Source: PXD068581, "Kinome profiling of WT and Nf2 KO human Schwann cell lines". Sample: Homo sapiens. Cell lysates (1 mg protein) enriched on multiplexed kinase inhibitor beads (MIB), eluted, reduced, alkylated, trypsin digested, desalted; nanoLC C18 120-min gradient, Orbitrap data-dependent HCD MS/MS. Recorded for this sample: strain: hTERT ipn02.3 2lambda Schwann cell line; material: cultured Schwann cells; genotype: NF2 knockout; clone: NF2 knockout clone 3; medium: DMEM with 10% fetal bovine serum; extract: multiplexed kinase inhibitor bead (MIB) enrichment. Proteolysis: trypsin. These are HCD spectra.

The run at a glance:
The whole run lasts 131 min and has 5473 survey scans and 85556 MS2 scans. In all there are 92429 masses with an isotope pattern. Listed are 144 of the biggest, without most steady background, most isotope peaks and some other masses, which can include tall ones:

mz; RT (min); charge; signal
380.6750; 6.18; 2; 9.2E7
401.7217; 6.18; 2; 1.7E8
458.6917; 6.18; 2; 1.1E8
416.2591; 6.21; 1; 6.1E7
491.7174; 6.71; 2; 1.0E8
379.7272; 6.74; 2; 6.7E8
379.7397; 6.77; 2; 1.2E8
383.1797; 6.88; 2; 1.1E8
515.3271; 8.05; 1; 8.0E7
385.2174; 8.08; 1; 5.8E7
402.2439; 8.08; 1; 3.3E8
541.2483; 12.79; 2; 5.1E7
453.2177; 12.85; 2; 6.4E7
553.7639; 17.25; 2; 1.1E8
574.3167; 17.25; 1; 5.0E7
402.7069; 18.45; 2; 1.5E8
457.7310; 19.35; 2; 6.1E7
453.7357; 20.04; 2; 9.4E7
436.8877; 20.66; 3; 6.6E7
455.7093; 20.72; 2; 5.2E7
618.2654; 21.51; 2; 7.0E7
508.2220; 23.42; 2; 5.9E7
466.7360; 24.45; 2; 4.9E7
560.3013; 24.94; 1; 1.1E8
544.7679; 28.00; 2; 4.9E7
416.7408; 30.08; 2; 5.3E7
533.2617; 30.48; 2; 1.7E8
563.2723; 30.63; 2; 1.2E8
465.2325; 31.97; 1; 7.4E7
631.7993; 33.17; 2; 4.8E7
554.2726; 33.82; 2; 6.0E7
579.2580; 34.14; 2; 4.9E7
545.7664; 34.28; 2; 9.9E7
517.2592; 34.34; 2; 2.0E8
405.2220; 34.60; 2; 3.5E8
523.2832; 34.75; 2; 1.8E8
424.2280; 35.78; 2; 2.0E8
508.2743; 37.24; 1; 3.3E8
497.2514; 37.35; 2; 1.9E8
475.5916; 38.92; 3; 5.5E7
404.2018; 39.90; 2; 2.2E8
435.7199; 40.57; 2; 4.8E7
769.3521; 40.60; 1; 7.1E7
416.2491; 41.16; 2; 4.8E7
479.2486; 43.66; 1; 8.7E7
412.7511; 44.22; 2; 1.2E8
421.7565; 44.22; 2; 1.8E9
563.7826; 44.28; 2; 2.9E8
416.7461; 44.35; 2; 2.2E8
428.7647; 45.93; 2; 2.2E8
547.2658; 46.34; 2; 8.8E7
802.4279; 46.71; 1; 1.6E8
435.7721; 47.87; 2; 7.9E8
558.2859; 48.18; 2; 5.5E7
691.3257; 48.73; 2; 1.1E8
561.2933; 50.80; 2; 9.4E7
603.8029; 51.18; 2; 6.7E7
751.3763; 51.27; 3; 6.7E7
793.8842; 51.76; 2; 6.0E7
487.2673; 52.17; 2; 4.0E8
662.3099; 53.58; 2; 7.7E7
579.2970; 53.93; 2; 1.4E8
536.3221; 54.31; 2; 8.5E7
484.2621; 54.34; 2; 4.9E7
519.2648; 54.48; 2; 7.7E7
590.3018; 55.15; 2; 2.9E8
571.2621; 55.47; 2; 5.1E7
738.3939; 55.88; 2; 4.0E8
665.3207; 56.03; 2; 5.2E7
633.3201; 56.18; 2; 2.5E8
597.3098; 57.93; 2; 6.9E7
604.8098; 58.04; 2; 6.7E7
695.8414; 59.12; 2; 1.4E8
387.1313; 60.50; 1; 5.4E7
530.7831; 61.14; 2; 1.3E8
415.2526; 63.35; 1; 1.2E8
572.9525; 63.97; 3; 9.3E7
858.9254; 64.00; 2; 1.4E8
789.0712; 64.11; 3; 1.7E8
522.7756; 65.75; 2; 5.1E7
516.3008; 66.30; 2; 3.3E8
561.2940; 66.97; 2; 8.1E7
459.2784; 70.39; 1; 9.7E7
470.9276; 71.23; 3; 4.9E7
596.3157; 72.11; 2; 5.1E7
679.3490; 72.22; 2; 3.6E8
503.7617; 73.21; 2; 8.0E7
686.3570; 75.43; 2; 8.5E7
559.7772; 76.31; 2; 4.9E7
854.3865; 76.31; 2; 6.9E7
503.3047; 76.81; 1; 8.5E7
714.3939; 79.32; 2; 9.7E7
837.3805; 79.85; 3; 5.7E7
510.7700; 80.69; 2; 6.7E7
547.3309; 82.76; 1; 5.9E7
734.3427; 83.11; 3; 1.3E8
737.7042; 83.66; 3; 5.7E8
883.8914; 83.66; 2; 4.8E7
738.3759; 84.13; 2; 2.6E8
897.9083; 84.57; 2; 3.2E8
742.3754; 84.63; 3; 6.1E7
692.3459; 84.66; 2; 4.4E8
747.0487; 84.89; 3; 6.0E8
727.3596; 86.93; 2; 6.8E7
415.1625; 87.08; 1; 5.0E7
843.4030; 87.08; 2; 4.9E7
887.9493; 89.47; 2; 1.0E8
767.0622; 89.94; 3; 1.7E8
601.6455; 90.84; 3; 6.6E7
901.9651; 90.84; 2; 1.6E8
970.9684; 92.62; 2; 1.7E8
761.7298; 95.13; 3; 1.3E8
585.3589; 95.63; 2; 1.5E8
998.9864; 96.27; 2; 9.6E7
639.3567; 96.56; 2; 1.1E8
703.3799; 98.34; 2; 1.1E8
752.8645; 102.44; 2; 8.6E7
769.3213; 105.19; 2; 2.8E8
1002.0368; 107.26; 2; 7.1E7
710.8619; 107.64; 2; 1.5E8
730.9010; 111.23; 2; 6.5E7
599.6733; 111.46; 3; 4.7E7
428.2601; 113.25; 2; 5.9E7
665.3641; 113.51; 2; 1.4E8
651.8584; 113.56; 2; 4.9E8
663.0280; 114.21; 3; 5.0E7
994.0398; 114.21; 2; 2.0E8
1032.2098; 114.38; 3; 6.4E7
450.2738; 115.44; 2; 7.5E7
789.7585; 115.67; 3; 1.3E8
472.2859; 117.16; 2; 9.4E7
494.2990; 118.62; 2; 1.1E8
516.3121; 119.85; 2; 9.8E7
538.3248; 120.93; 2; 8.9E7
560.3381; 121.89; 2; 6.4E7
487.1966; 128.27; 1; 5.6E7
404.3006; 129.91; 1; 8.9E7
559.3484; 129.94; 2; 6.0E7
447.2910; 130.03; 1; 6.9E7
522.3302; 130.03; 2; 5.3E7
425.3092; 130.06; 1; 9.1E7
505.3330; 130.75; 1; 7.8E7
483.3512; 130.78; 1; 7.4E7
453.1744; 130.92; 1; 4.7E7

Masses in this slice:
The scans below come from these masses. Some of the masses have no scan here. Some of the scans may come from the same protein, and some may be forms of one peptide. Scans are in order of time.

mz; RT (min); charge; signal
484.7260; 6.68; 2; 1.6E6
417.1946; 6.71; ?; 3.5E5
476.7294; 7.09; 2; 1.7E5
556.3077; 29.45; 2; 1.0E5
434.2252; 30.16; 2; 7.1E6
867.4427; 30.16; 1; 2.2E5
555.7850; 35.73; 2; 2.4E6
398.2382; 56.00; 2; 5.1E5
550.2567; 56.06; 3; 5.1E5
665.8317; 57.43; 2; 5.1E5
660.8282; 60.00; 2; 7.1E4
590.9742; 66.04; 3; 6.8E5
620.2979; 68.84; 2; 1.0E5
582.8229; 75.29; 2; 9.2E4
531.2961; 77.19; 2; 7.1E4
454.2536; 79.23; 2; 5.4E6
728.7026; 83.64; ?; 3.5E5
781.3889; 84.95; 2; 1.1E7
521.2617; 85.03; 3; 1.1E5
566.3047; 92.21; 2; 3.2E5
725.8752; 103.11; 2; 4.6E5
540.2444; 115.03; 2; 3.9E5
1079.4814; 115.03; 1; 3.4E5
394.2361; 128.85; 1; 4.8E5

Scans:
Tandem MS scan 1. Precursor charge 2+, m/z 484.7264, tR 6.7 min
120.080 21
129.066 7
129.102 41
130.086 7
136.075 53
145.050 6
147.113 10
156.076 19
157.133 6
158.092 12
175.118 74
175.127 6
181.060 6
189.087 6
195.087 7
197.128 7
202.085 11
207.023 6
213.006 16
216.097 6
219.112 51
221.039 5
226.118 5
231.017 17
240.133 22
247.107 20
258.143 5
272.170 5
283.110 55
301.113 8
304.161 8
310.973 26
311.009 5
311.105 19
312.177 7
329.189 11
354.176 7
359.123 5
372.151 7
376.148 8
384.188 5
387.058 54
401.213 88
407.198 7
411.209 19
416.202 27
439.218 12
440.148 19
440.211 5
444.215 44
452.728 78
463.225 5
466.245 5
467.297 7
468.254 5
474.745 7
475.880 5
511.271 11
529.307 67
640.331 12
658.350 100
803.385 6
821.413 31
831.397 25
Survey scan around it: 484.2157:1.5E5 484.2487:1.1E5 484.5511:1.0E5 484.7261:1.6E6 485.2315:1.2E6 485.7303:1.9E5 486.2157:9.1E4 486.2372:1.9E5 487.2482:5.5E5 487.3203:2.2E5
Peak annotations:
mz,ion
175.118,y1
304.161,y2
401.213,y3
529.307,y4
658.350,y5
821.413,y6
411.209,y6^2+
311.105,b2
440.148,b3
158.092,y1-NH3
384.188,y3-NH3
247.107,b2-CH4SO
376.148,b3-CH4SO
283.110,a2
452.728,precursor-CH4SO^2+
240.133,internal-EK-H2O
258.143,internal-EK
136.075,imm. Y
Possible identities: {"M[+15.9949]YEKPER": "99%"}
Protein: Deoxycytidine kinase (DCK, P27707)

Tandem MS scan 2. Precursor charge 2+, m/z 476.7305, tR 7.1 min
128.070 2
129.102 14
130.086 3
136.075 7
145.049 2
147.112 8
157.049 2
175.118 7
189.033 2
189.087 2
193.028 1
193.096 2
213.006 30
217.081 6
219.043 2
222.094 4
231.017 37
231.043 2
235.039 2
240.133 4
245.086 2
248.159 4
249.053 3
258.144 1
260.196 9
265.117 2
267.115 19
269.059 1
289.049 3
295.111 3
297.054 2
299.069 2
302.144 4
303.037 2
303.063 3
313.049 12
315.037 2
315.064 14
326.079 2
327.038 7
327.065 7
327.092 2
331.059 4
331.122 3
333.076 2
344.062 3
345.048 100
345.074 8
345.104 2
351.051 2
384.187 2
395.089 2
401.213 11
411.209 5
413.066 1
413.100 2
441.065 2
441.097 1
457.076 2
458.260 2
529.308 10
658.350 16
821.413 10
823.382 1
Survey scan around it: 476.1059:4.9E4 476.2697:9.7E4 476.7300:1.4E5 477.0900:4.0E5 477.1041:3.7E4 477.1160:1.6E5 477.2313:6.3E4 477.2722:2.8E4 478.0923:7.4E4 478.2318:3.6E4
Compared with scan 1, this peptide measures about 15.99 Da lighter. Shared peaks include scan 1's y1, y3, y4, y5, y6 and y6^2+. Shifted by that mass: scan 1's b2 to 295.111.
Peak annotations:
mz,ion
175.118,y1
401.213,y3
529.308,y4
658.350,y5
821.413,y6
411.209,y6^2+
295.111,b2
384.187,y3-NH3
267.115,a2
136.075,imm. Y
Possible identities: {"MYEKPER": "98%"}
Protein: Deoxycytidine kinase (DCK, P27707)

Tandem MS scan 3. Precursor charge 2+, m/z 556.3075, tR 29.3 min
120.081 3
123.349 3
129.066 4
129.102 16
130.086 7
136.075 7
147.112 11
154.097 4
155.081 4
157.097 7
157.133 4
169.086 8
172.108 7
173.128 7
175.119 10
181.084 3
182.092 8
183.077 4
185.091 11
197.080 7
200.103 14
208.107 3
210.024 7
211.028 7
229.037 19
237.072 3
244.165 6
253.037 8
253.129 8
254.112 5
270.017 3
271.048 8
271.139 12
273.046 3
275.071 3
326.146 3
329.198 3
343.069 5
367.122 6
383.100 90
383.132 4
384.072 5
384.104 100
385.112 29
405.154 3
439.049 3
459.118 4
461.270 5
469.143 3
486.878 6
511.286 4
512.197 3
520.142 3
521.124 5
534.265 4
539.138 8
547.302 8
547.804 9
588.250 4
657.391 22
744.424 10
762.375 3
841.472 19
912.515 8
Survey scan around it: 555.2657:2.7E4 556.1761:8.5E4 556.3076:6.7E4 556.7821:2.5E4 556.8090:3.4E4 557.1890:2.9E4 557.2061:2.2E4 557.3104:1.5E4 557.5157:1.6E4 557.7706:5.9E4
Peak annotations:
mz,ion
147.112,y1
461.270,y4
657.391,y6
329.198,y6^2+
744.424,y7
841.472,y8
912.515,y9
200.103,b2
271.139,b3
129.102,y1-H2O
130.086,y1-NH3
182.092,b2-H2O
183.077,b2-NH3
253.129,b3-H2O
254.112,b3-NH3
534.265,b6-H2O
172.108,a2
547.302,precursor-H2O^2+
511.286,internal-PVTNV
547.804,precursor-H2O^2+ 13C
Possible identities: {"QAAPSPVTNVK": "99%"}
Protein: Ephrin type-A receptor 5 (EPHA5, P54756)

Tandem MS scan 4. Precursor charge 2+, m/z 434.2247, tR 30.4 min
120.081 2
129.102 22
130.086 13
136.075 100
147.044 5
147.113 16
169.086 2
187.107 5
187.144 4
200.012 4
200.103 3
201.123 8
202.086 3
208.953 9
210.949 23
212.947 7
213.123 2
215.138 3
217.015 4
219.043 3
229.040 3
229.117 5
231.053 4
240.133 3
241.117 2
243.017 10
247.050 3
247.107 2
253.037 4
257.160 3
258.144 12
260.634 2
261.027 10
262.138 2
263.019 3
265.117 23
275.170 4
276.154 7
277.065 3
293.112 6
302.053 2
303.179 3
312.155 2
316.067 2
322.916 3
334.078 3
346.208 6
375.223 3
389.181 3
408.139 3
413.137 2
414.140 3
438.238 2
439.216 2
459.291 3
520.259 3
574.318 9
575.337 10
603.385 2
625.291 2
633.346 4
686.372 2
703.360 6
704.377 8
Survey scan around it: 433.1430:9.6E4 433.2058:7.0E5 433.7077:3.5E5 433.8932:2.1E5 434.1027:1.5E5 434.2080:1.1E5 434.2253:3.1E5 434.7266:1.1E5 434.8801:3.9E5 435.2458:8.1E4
Peak annotations:
mz,ion
147.113,y1
276.154,y2
375.223,y3
575.337,y5
704.377,y6
293.112,b2
129.102,y1-H2O
130.086,y1-NH3
258.144,y2-H2O
686.372,y6-H2O
265.117,a2
201.123,internal-SL
229.117,internal-VE
136.075,imm. Y
Possible identities: {"YESLVEK": "99%"}
Protein: Deoxycytidine kinase (DCK, P27707)

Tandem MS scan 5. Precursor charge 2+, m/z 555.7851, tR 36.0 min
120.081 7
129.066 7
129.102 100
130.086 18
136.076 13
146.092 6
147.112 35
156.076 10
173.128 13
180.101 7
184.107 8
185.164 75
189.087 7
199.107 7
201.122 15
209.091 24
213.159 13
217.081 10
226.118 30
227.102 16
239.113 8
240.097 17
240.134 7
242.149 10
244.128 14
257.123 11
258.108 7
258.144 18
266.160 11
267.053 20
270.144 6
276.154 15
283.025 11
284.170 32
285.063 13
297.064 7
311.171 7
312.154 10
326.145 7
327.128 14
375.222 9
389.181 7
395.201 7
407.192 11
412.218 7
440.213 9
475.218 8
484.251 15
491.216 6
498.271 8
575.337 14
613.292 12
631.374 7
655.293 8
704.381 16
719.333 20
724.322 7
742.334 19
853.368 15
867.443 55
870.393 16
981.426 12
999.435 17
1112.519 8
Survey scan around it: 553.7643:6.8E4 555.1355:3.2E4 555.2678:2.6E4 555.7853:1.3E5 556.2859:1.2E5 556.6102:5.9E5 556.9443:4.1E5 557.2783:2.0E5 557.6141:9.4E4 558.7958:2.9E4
Against scan 4, this peptide measures about 243.12 Da heavier. Shared peaks include that scan's y1, y2, y3, y5 and y6.
Peak annotations:
mz,ion
147.112,y1
276.154,y2
375.222,y3
575.337,y5
704.381,y6
867.443,y7
498.271,y8^2+
244.128,b2
407.192,b3
129.102,y1-H2O
130.086,y1-NH3
258.144,y2-H2O
226.118,b2-H2O
227.102,b2-NH3
389.181,b3-H2O
136.076,imm. Y
Possible identities: {"DKYESLVEK": "99%"}
Protein: Deoxycytidine kinase (DCK, P27707)

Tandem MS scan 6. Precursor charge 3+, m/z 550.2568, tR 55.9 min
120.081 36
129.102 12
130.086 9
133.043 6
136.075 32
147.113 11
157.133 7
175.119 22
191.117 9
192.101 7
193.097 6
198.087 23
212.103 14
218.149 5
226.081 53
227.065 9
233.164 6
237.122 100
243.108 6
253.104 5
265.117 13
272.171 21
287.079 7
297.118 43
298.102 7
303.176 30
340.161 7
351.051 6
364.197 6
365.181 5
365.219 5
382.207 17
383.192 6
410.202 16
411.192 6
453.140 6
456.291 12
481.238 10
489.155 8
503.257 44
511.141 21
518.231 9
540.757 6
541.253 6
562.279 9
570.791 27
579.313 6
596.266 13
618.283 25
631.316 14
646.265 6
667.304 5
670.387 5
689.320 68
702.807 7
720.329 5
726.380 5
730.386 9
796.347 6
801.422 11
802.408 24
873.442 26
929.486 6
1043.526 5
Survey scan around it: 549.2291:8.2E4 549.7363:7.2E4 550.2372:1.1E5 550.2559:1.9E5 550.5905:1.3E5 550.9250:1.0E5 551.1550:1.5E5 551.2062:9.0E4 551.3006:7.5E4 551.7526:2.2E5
Peak annotations:
mz,ion
147.113,y1
218.149,y2
365.219,y3
631.316,y5
730.386,y6
801.422,y7
929.486,y8
1043.526,y9
570.791,y10^2+
265.117,b2
129.102,y1-H2O
130.086,y1-NH3
562.279,y10-NH3^2+
237.122,a2
340.161,internal-PNQ
120.081,imm. F
136.075,imm. Y
Possible identities: {"TYEDPNQAVHEFAK": "99%"}
Protein: Ephrin type-A receptor 5 (EPHA5, P54756)

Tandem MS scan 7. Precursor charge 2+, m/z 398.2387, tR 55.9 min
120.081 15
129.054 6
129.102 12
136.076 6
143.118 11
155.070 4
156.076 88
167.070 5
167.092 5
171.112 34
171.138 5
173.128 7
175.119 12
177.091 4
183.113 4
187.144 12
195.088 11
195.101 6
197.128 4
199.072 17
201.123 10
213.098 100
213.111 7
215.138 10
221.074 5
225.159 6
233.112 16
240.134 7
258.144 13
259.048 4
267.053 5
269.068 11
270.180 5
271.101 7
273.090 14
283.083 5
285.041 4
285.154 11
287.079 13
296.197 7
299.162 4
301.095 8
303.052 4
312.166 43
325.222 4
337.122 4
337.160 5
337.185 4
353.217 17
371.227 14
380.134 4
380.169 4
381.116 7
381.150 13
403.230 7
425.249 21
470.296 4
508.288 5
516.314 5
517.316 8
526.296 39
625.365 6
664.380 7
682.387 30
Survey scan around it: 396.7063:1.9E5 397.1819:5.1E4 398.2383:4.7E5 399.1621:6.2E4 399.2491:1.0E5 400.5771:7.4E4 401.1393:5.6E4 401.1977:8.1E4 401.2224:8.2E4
Peak annotations:
mz,ion
156.076,y1
213.098,y2
312.166,y3
425.249,y4
526.296,y5
625.365,y6
682.387,y7
171.112,b2
270.180,b3
371.227,b4
195.088,y2-H2O
508.288,y5-H2O
664.380,y7-H2O
353.217,b4-H2O
143.118,a2
173.128,internal-VT-CO
183.113,internal-VT-H2O
187.144,internal-TL-CO
197.128,internal-TL-H2O
201.123,internal-VT
215.138,internal-TL
240.134,internal-GVT-H2O
258.144,internal-GVT
Possible identities: {"LGVTLVGH": "99%"}
Protein: Ephrin type-A receptor 5 (EPHA5, P54756)

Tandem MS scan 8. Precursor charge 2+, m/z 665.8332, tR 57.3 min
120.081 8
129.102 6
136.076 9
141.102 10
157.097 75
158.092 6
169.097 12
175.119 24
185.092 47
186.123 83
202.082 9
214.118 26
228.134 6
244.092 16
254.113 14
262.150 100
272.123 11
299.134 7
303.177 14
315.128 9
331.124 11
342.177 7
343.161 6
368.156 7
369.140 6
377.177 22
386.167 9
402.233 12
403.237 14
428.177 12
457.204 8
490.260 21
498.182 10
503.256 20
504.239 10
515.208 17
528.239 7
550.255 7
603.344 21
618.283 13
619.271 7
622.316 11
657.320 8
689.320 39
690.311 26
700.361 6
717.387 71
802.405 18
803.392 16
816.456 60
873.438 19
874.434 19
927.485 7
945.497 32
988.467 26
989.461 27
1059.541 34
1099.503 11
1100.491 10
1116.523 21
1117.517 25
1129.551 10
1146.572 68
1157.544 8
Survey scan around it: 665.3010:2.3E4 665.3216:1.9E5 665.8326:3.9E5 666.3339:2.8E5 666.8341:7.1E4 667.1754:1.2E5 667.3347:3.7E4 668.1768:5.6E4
Peak annotations:
mz,ion
175.119,y1
262.150,y2
377.177,y3
490.260,y4
603.344,y5
717.387,y6
816.456,y7
945.497,y8
1059.541,y9
1146.572,y10
622.316,y11^2+
185.092,b2
272.123,b3
386.167,b4
515.208,b5
158.092,y1-NH3
700.361,y6-NH3
927.485,y8-H2O
1129.551,y10-NH3
254.113,b3-H2O
368.156,b4-H2O
369.140,b4-NH3
498.182,b5-NH3
157.097,a2
657.320,precursor-NH3^2+
186.123,internal-VN-CO
202.082,internal-SN
214.118,internal-VN
228.134,internal-NL
244.092,internal-NE
299.134,internal-PSN
331.124,internal-SNE
343.161,internal-NEV
428.177,internal-PSNE
457.204,internal-NEVN
Possible identities: {"SPSNEVNLLDSR": "99%"}
Protein: Ephrin type-A receptor 5 (EPHA5, P54756)

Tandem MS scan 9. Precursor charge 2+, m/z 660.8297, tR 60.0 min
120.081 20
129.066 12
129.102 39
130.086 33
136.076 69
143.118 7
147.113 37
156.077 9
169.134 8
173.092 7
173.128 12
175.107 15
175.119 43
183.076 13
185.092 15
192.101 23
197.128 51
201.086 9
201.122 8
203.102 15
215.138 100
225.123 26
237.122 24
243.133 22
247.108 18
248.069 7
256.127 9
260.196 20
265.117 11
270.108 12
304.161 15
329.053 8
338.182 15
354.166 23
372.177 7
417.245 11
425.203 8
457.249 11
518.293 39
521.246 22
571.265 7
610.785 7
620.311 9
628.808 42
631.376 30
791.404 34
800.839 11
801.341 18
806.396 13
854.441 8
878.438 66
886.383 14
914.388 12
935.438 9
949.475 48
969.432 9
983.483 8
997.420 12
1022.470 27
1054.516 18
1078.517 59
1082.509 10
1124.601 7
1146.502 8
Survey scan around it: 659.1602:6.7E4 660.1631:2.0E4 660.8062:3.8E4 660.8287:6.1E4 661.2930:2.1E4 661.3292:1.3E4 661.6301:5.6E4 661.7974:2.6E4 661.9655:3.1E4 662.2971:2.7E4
Peak annotations:
mz,ion
175.119,y1
304.161,y2
417.245,y3
518.293,y4
631.376,y5
791.404,y6
878.438,y7
949.475,y8
1078.517,y9
243.133,b2
372.177,b3
225.123,b2-H2O
354.166,b3-H2O
425.203,b4-H2O
215.138,a2
173.092,internal-EA-CO
183.076,internal-EA-H2O
201.086,internal-EA
248.069,internal-SC[+57.0215]
Possible identities: {"EIEASC[+57.0215]ITIER": "90%"}
Protein: Ephrin type-A receptor 5 (EPHA5, P54756)

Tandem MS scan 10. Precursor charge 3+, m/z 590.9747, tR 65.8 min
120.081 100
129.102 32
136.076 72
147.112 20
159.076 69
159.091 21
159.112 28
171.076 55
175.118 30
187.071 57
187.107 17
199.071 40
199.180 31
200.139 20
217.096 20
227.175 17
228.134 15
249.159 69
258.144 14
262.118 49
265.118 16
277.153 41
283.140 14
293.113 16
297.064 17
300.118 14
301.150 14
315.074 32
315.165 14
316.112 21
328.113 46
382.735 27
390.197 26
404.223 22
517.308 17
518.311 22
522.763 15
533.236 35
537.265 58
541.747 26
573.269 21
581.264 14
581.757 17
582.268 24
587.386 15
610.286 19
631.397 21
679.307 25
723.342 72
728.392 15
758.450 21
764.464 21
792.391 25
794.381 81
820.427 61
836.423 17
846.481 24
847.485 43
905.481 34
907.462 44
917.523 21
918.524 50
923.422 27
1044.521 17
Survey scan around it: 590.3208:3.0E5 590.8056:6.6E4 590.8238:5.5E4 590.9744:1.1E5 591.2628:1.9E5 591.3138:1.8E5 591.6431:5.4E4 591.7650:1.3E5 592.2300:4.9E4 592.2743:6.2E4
Peak annotations:
mz,ion
175.118,y1
820.427,y8
907.462,y9
1044.521,y10
522.763,y10^2+
836.423,y16^2+
187.107,b2
301.150,b3
283.140,b3-H2O
159.112,a2
136.076,imm. Y
Possible identities: {"VSNLLAEHSPLGSGAYR": "99%"}
Protein: Ephrin type-A receptor 5 (EPHA5, P54756)

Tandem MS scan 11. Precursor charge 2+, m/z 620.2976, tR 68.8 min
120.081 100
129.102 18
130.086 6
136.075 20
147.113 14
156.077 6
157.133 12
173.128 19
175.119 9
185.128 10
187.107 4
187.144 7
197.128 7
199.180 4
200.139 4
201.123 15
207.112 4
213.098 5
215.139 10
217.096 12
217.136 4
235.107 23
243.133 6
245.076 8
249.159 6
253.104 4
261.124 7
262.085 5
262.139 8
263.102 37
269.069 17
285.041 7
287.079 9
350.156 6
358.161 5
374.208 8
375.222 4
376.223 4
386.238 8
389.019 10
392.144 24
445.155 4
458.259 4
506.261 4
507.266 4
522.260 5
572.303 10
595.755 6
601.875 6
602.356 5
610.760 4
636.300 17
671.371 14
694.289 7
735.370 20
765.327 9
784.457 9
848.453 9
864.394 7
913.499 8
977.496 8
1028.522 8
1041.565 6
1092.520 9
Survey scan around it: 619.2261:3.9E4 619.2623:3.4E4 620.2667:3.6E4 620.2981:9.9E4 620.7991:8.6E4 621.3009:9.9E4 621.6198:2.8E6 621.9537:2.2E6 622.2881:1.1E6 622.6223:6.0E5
Peak annotations:
mz,ion
147.113,y1
262.139,y2
375.222,y3
522.260,y4
636.300,y5
735.370,y6
848.453,y7
977.496,y8
1092.520,y9
263.102,b2
392.144,b3
129.102,y1-H2O
130.086,y1-NH3
458.259,y4-CH4SO
572.303,y5-CH4SO
671.371,y6-CH4SO
784.457,y7-CH4SO
913.499,y8-CH4SO
1028.522,y9-CH4SO
235.107,a2
215.139,internal-EI-CO
243.133,internal-EI
245.076,internal-DE
261.124,internal-M[+15.9949]L
262.085,internal-NM[+15.9949]
358.161,internal-DEI
120.081,imm. F
Possible identities: {"FDEIVNM[+15.9949]LDK": "99%"}
Protein: Ephrin type-A receptor 5 (EPHA5, P54756)

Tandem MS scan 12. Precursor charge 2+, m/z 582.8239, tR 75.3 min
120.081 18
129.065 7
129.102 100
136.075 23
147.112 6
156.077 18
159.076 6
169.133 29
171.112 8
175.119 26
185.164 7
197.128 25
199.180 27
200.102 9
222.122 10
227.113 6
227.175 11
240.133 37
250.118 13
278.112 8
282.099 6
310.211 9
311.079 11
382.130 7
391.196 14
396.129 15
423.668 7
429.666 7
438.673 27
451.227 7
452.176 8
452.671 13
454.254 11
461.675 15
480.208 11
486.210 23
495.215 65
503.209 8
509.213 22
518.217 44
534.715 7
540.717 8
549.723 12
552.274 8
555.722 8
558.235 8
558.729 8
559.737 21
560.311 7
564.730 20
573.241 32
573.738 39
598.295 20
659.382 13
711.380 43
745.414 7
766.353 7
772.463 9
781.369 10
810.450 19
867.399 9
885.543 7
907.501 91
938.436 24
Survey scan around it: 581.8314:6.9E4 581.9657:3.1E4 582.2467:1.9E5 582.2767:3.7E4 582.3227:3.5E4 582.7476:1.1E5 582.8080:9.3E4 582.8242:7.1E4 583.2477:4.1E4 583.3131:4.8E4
Peak annotations:
mz,ion
175.119,y1
451.227,y3
598.295,y4
711.380,y5
810.450,y6
907.501,y7
454.254,y7^2+
240.133,b2-H2O
310.211,internal-PVL
120.081,imm. F
Possible identities: {"EKPVLFFER": "99%"}
Protein: Deoxycytidine kinase (DCK, P27707)

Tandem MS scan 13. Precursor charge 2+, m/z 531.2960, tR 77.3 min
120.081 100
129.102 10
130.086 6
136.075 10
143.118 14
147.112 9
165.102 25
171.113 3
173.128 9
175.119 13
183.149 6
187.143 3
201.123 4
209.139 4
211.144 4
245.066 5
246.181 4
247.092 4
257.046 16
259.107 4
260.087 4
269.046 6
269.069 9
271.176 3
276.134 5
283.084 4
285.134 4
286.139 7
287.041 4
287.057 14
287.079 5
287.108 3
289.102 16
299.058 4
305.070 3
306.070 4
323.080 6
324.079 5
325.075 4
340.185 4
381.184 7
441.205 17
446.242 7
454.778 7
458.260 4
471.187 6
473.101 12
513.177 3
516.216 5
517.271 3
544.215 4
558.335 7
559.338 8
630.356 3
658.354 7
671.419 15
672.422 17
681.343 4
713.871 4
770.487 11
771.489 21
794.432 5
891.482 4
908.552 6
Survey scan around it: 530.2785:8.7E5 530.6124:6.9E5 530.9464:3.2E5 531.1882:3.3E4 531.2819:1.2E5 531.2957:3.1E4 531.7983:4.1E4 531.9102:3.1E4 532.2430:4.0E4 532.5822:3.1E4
Peak annotations:
mz,ion
147.112,y1
681.343,y5
794.432,y6
891.482,y7
446.242,y7^2+
171.113,b2
129.102,y1-H2O
130.086,y1-NH3
143.118,a2
136.075,imm. Y
Possible identities: {"GIPLEYLEK": "65%"}
Protein: Deoxycytidine kinase (DCK, P27707), if the peptide is right

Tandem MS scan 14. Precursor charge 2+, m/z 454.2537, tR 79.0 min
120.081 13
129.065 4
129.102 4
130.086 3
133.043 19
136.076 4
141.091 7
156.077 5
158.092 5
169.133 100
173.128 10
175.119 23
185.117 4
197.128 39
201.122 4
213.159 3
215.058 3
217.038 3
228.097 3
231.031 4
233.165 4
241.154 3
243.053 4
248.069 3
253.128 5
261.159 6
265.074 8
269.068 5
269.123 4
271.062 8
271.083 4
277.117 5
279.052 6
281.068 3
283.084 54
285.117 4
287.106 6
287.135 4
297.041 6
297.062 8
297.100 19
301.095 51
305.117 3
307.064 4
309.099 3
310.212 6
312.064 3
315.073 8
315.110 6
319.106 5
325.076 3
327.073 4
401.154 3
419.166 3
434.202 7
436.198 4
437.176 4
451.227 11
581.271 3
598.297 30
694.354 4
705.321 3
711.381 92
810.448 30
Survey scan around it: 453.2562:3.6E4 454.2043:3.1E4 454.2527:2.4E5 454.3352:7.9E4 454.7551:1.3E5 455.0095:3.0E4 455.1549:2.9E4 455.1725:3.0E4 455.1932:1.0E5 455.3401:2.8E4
Compared with scan 12, this peptide measures about 257.14 Da lighter. Shared peaks include scan 12's y1, y3, y4, y5 and y6.
Peak annotations:
mz,ion
175.119,y1
451.227,y3
598.297,y4
711.381,y5
810.448,y6
197.128,b2
310.212,b3
158.092,y1-NH3
287.135,y2-NH3
434.202,y3-NH3
581.271,y4-NH3
694.354,y5-NH3
169.133,a2
213.159,internal-VL
233.165,internal-LF-CO
261.159,internal-LF
277.117,internal-FE
120.081,imm. F
Possible identities: {"PVLFFER": "99%"}
Protein: Deoxycytidine kinase (DCK, P27707)

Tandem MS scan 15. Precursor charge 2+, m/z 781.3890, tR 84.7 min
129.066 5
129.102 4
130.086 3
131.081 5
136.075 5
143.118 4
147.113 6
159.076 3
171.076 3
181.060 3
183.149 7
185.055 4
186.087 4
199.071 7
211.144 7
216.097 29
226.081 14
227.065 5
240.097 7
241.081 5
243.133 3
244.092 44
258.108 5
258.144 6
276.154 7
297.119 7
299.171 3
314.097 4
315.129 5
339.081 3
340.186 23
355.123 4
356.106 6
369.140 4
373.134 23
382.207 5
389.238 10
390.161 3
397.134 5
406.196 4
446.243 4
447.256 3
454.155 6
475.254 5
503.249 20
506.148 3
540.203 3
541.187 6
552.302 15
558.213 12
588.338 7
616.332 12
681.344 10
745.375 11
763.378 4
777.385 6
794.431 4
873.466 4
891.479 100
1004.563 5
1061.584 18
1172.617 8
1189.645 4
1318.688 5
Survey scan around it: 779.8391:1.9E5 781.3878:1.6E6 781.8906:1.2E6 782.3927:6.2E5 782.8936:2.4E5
Peak annotations:
mz,ion
147.113,y1
276.154,y2
389.238,y3
552.302,y4
681.344,y5
794.431,y6
891.479,y7
446.243,y7^2+
1004.563,y8
1061.584,y9
1189.645,y10
1318.688,y11
244.092,b2
373.134,b3
558.213,b5
129.102,y1-H2O
130.086,y1-NH3
258.144,y2-H2O
873.466,y7-H2O
1172.617,y10-NH3
226.081,b2-H2O
227.065,b2-NH3
355.123,b3-H2O
356.106,b3-NH3
540.203,b5-H2O
541.187,b5-NH3
216.097,a2
183.149,internal-IP-CO
186.087,internal-QG
211.144,internal-IP
240.097,internal-EQ-H2O
243.133,internal-LE
258.108,internal-EQ
297.119,internal-EQG-H2O
299.171,internal-QGI
315.129,internal-EQG
340.186,internal-PLE
406.196,internal-LEY
503.249,internal-PLEY
616.332,internal-PLEYL
745.375,internal-PLEYLE
136.075,imm. Y
Possible identities: {"NEEQGIPLEYLEK": "99%"}
Protein: Deoxycytidine kinase (DCK, P27707)

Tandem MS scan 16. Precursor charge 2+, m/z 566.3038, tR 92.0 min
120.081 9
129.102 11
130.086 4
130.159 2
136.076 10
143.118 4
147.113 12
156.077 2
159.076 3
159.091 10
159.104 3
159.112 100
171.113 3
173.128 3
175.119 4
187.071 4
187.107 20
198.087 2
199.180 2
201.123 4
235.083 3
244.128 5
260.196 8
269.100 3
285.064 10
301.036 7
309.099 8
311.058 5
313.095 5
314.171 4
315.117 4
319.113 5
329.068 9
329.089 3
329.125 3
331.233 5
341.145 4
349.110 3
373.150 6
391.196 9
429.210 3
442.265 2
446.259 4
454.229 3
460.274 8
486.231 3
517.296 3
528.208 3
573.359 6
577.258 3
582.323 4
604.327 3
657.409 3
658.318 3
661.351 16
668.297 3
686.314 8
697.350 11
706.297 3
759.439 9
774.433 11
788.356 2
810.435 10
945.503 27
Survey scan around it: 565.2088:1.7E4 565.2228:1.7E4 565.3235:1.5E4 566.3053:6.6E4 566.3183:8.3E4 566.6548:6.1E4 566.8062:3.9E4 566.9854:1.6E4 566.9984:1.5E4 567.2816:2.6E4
Peak annotations:
mz,ion
147.113,y1
260.196,y2
331.233,y3
460.274,y4
573.359,y5
759.439,y6
945.503,y8
187.107,b2
244.128,b3
129.102,y1-H2O
130.086,y1-NH3
442.265,y4-H2O
159.112,a2
159.076,internal-GE-CO
187.071,internal-GE
314.171,internal-LEA
373.150,internal-GEW
429.210,internal-EWL
486.231,internal-GEWL
159.091,imm. W
Possible identities: {"SVGEWLEAIK": "99%"}
Protein: Ephrin type-A receptor 5 (EPHA5, P54756)
Probably mixed in: DIKPENLLLGSAGELK, charge 3, m/z 566.32; its peaks: y4 446.259, y5 517.296, y6 604.327, y7 661.351, b6 697.350, y8 774.433, b7 810.435

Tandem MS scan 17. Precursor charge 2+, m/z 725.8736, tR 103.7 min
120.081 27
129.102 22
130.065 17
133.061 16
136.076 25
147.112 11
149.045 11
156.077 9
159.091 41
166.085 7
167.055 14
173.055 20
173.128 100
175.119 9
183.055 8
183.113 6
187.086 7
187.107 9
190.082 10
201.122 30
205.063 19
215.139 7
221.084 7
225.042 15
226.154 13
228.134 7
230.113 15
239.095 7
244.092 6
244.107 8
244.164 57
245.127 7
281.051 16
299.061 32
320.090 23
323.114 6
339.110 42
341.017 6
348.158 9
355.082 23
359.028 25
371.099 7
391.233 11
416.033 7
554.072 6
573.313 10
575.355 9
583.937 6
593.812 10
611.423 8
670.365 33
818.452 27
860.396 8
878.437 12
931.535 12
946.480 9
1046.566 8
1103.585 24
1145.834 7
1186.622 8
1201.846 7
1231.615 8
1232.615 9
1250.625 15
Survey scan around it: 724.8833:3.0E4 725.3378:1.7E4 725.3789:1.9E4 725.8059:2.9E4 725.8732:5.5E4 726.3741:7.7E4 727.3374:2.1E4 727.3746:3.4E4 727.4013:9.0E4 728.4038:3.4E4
Peak annotations:
mz,ion
147.112,y1
244.164,y2
391.233,y3
575.355,y5
818.452,y7
931.535,y8
1046.566,y9
1103.585,y10
1250.625,y11
201.122,b2
348.158,b3
129.102,y1-H2O
226.154,y2-H2O
1186.622,y11-CH4SO
1232.615,y11-H2O
183.113,b2-H2O
173.128,a2
320.090,internal-M[+15.9949]GD
120.081,imm. F
159.091,imm. W
Possible identities: {"TVM[+15.9949]GDLGWIAFPK": "99%"}
Protein: Ephrin type-A receptor 5 (EPHA5, P54756)

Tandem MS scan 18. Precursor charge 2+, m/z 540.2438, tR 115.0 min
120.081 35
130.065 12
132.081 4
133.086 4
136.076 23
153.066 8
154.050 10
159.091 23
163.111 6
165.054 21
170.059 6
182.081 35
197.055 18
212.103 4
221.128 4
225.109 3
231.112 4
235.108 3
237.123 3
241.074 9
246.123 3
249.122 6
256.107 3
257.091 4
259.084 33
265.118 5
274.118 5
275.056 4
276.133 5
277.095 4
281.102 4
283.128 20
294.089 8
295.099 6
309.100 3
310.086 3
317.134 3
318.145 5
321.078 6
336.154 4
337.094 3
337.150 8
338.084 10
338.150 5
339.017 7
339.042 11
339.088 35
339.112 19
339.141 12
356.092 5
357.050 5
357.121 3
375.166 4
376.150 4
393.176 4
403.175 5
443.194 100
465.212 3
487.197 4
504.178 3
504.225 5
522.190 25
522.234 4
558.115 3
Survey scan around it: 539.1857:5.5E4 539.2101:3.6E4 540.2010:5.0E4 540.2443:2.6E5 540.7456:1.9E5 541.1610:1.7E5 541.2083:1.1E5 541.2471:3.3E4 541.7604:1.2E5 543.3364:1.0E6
Peak annotations:
mz,ion
182.081,y1
283.128,y2
274.118,b2
522.234,b4
265.118,y2-H2O
393.176,y3-H2O
256.107,b2-H2O
403.175,b3-H2O
504.225,b4-H2O
246.123,a2
318.145,internal-SFT-H2O
336.154,internal-SFT
120.081,imm. F
136.076,imm. Y
159.091,imm. W
Possible identities: {"WSFTFQTY": "95%"}
Protein: Deoxycytidine kinase (DCK, P27707)

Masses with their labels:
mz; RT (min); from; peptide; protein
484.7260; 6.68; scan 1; M[+15.9949]YEKPER; DCK
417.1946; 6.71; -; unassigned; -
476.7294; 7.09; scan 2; MYEKPER; DCK
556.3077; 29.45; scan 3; QAAPSPVTNVK; EPHA5
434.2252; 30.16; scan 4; YESLVEK; DCK
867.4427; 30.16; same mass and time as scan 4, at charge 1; YESLVEK; DCK
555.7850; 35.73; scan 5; DKYESLVEK; DCK
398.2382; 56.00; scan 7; LGVTLVGH; EPHA5
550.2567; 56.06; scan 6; TYEDPNQAVHEFAK; EPHA5
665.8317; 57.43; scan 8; SPSNEVNLLDSR; EPHA5
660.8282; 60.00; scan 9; EIEASC[+57.0215]ITIER; EPHA5
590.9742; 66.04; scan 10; VSNLLAEHSPLGSGAYR; EPHA5
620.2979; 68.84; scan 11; FDEIVNM[+15.9949]LDK; EPHA5
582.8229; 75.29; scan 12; EKPVLFFER; DCK
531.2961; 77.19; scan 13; GIPLEYLEK (uncertain); DCK, if the peptide is right
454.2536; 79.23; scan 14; PVLFFER; DCK
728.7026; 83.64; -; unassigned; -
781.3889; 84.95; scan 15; NEEQGIPLEYLEK; DCK
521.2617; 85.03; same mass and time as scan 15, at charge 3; NEEQGIPLEYLEK; DCK
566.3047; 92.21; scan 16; SVGEWLEAIK; EPHA5
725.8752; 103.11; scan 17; TVM[+15.9949]GDLGWIAFPK; EPHA5
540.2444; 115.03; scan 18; WSFTFQTY; DCK
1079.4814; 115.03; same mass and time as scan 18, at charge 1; WSFTFQTY; DCK
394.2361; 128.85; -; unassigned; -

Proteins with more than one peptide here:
- Scans 1, 2, 4, 5, 12, 14, 15 and 18: 7 peptides of Deoxycytidine kinase (DCK, P27707). These scans cover residues 85-99, 120-128, 195-207 and 244-252 of its 260 residues. Scan 13 may belong here too.
- Scans 3, 6, 7, 8, 9, 10, 11, 16 and 17: 9 peptides of Ephrin type-A receptor 5 (EPHA5, P54756). These scans cover residues 56-80, 466-476, 655-679, 925-934, 952-978 and 1008-1015 of its 1037 residues.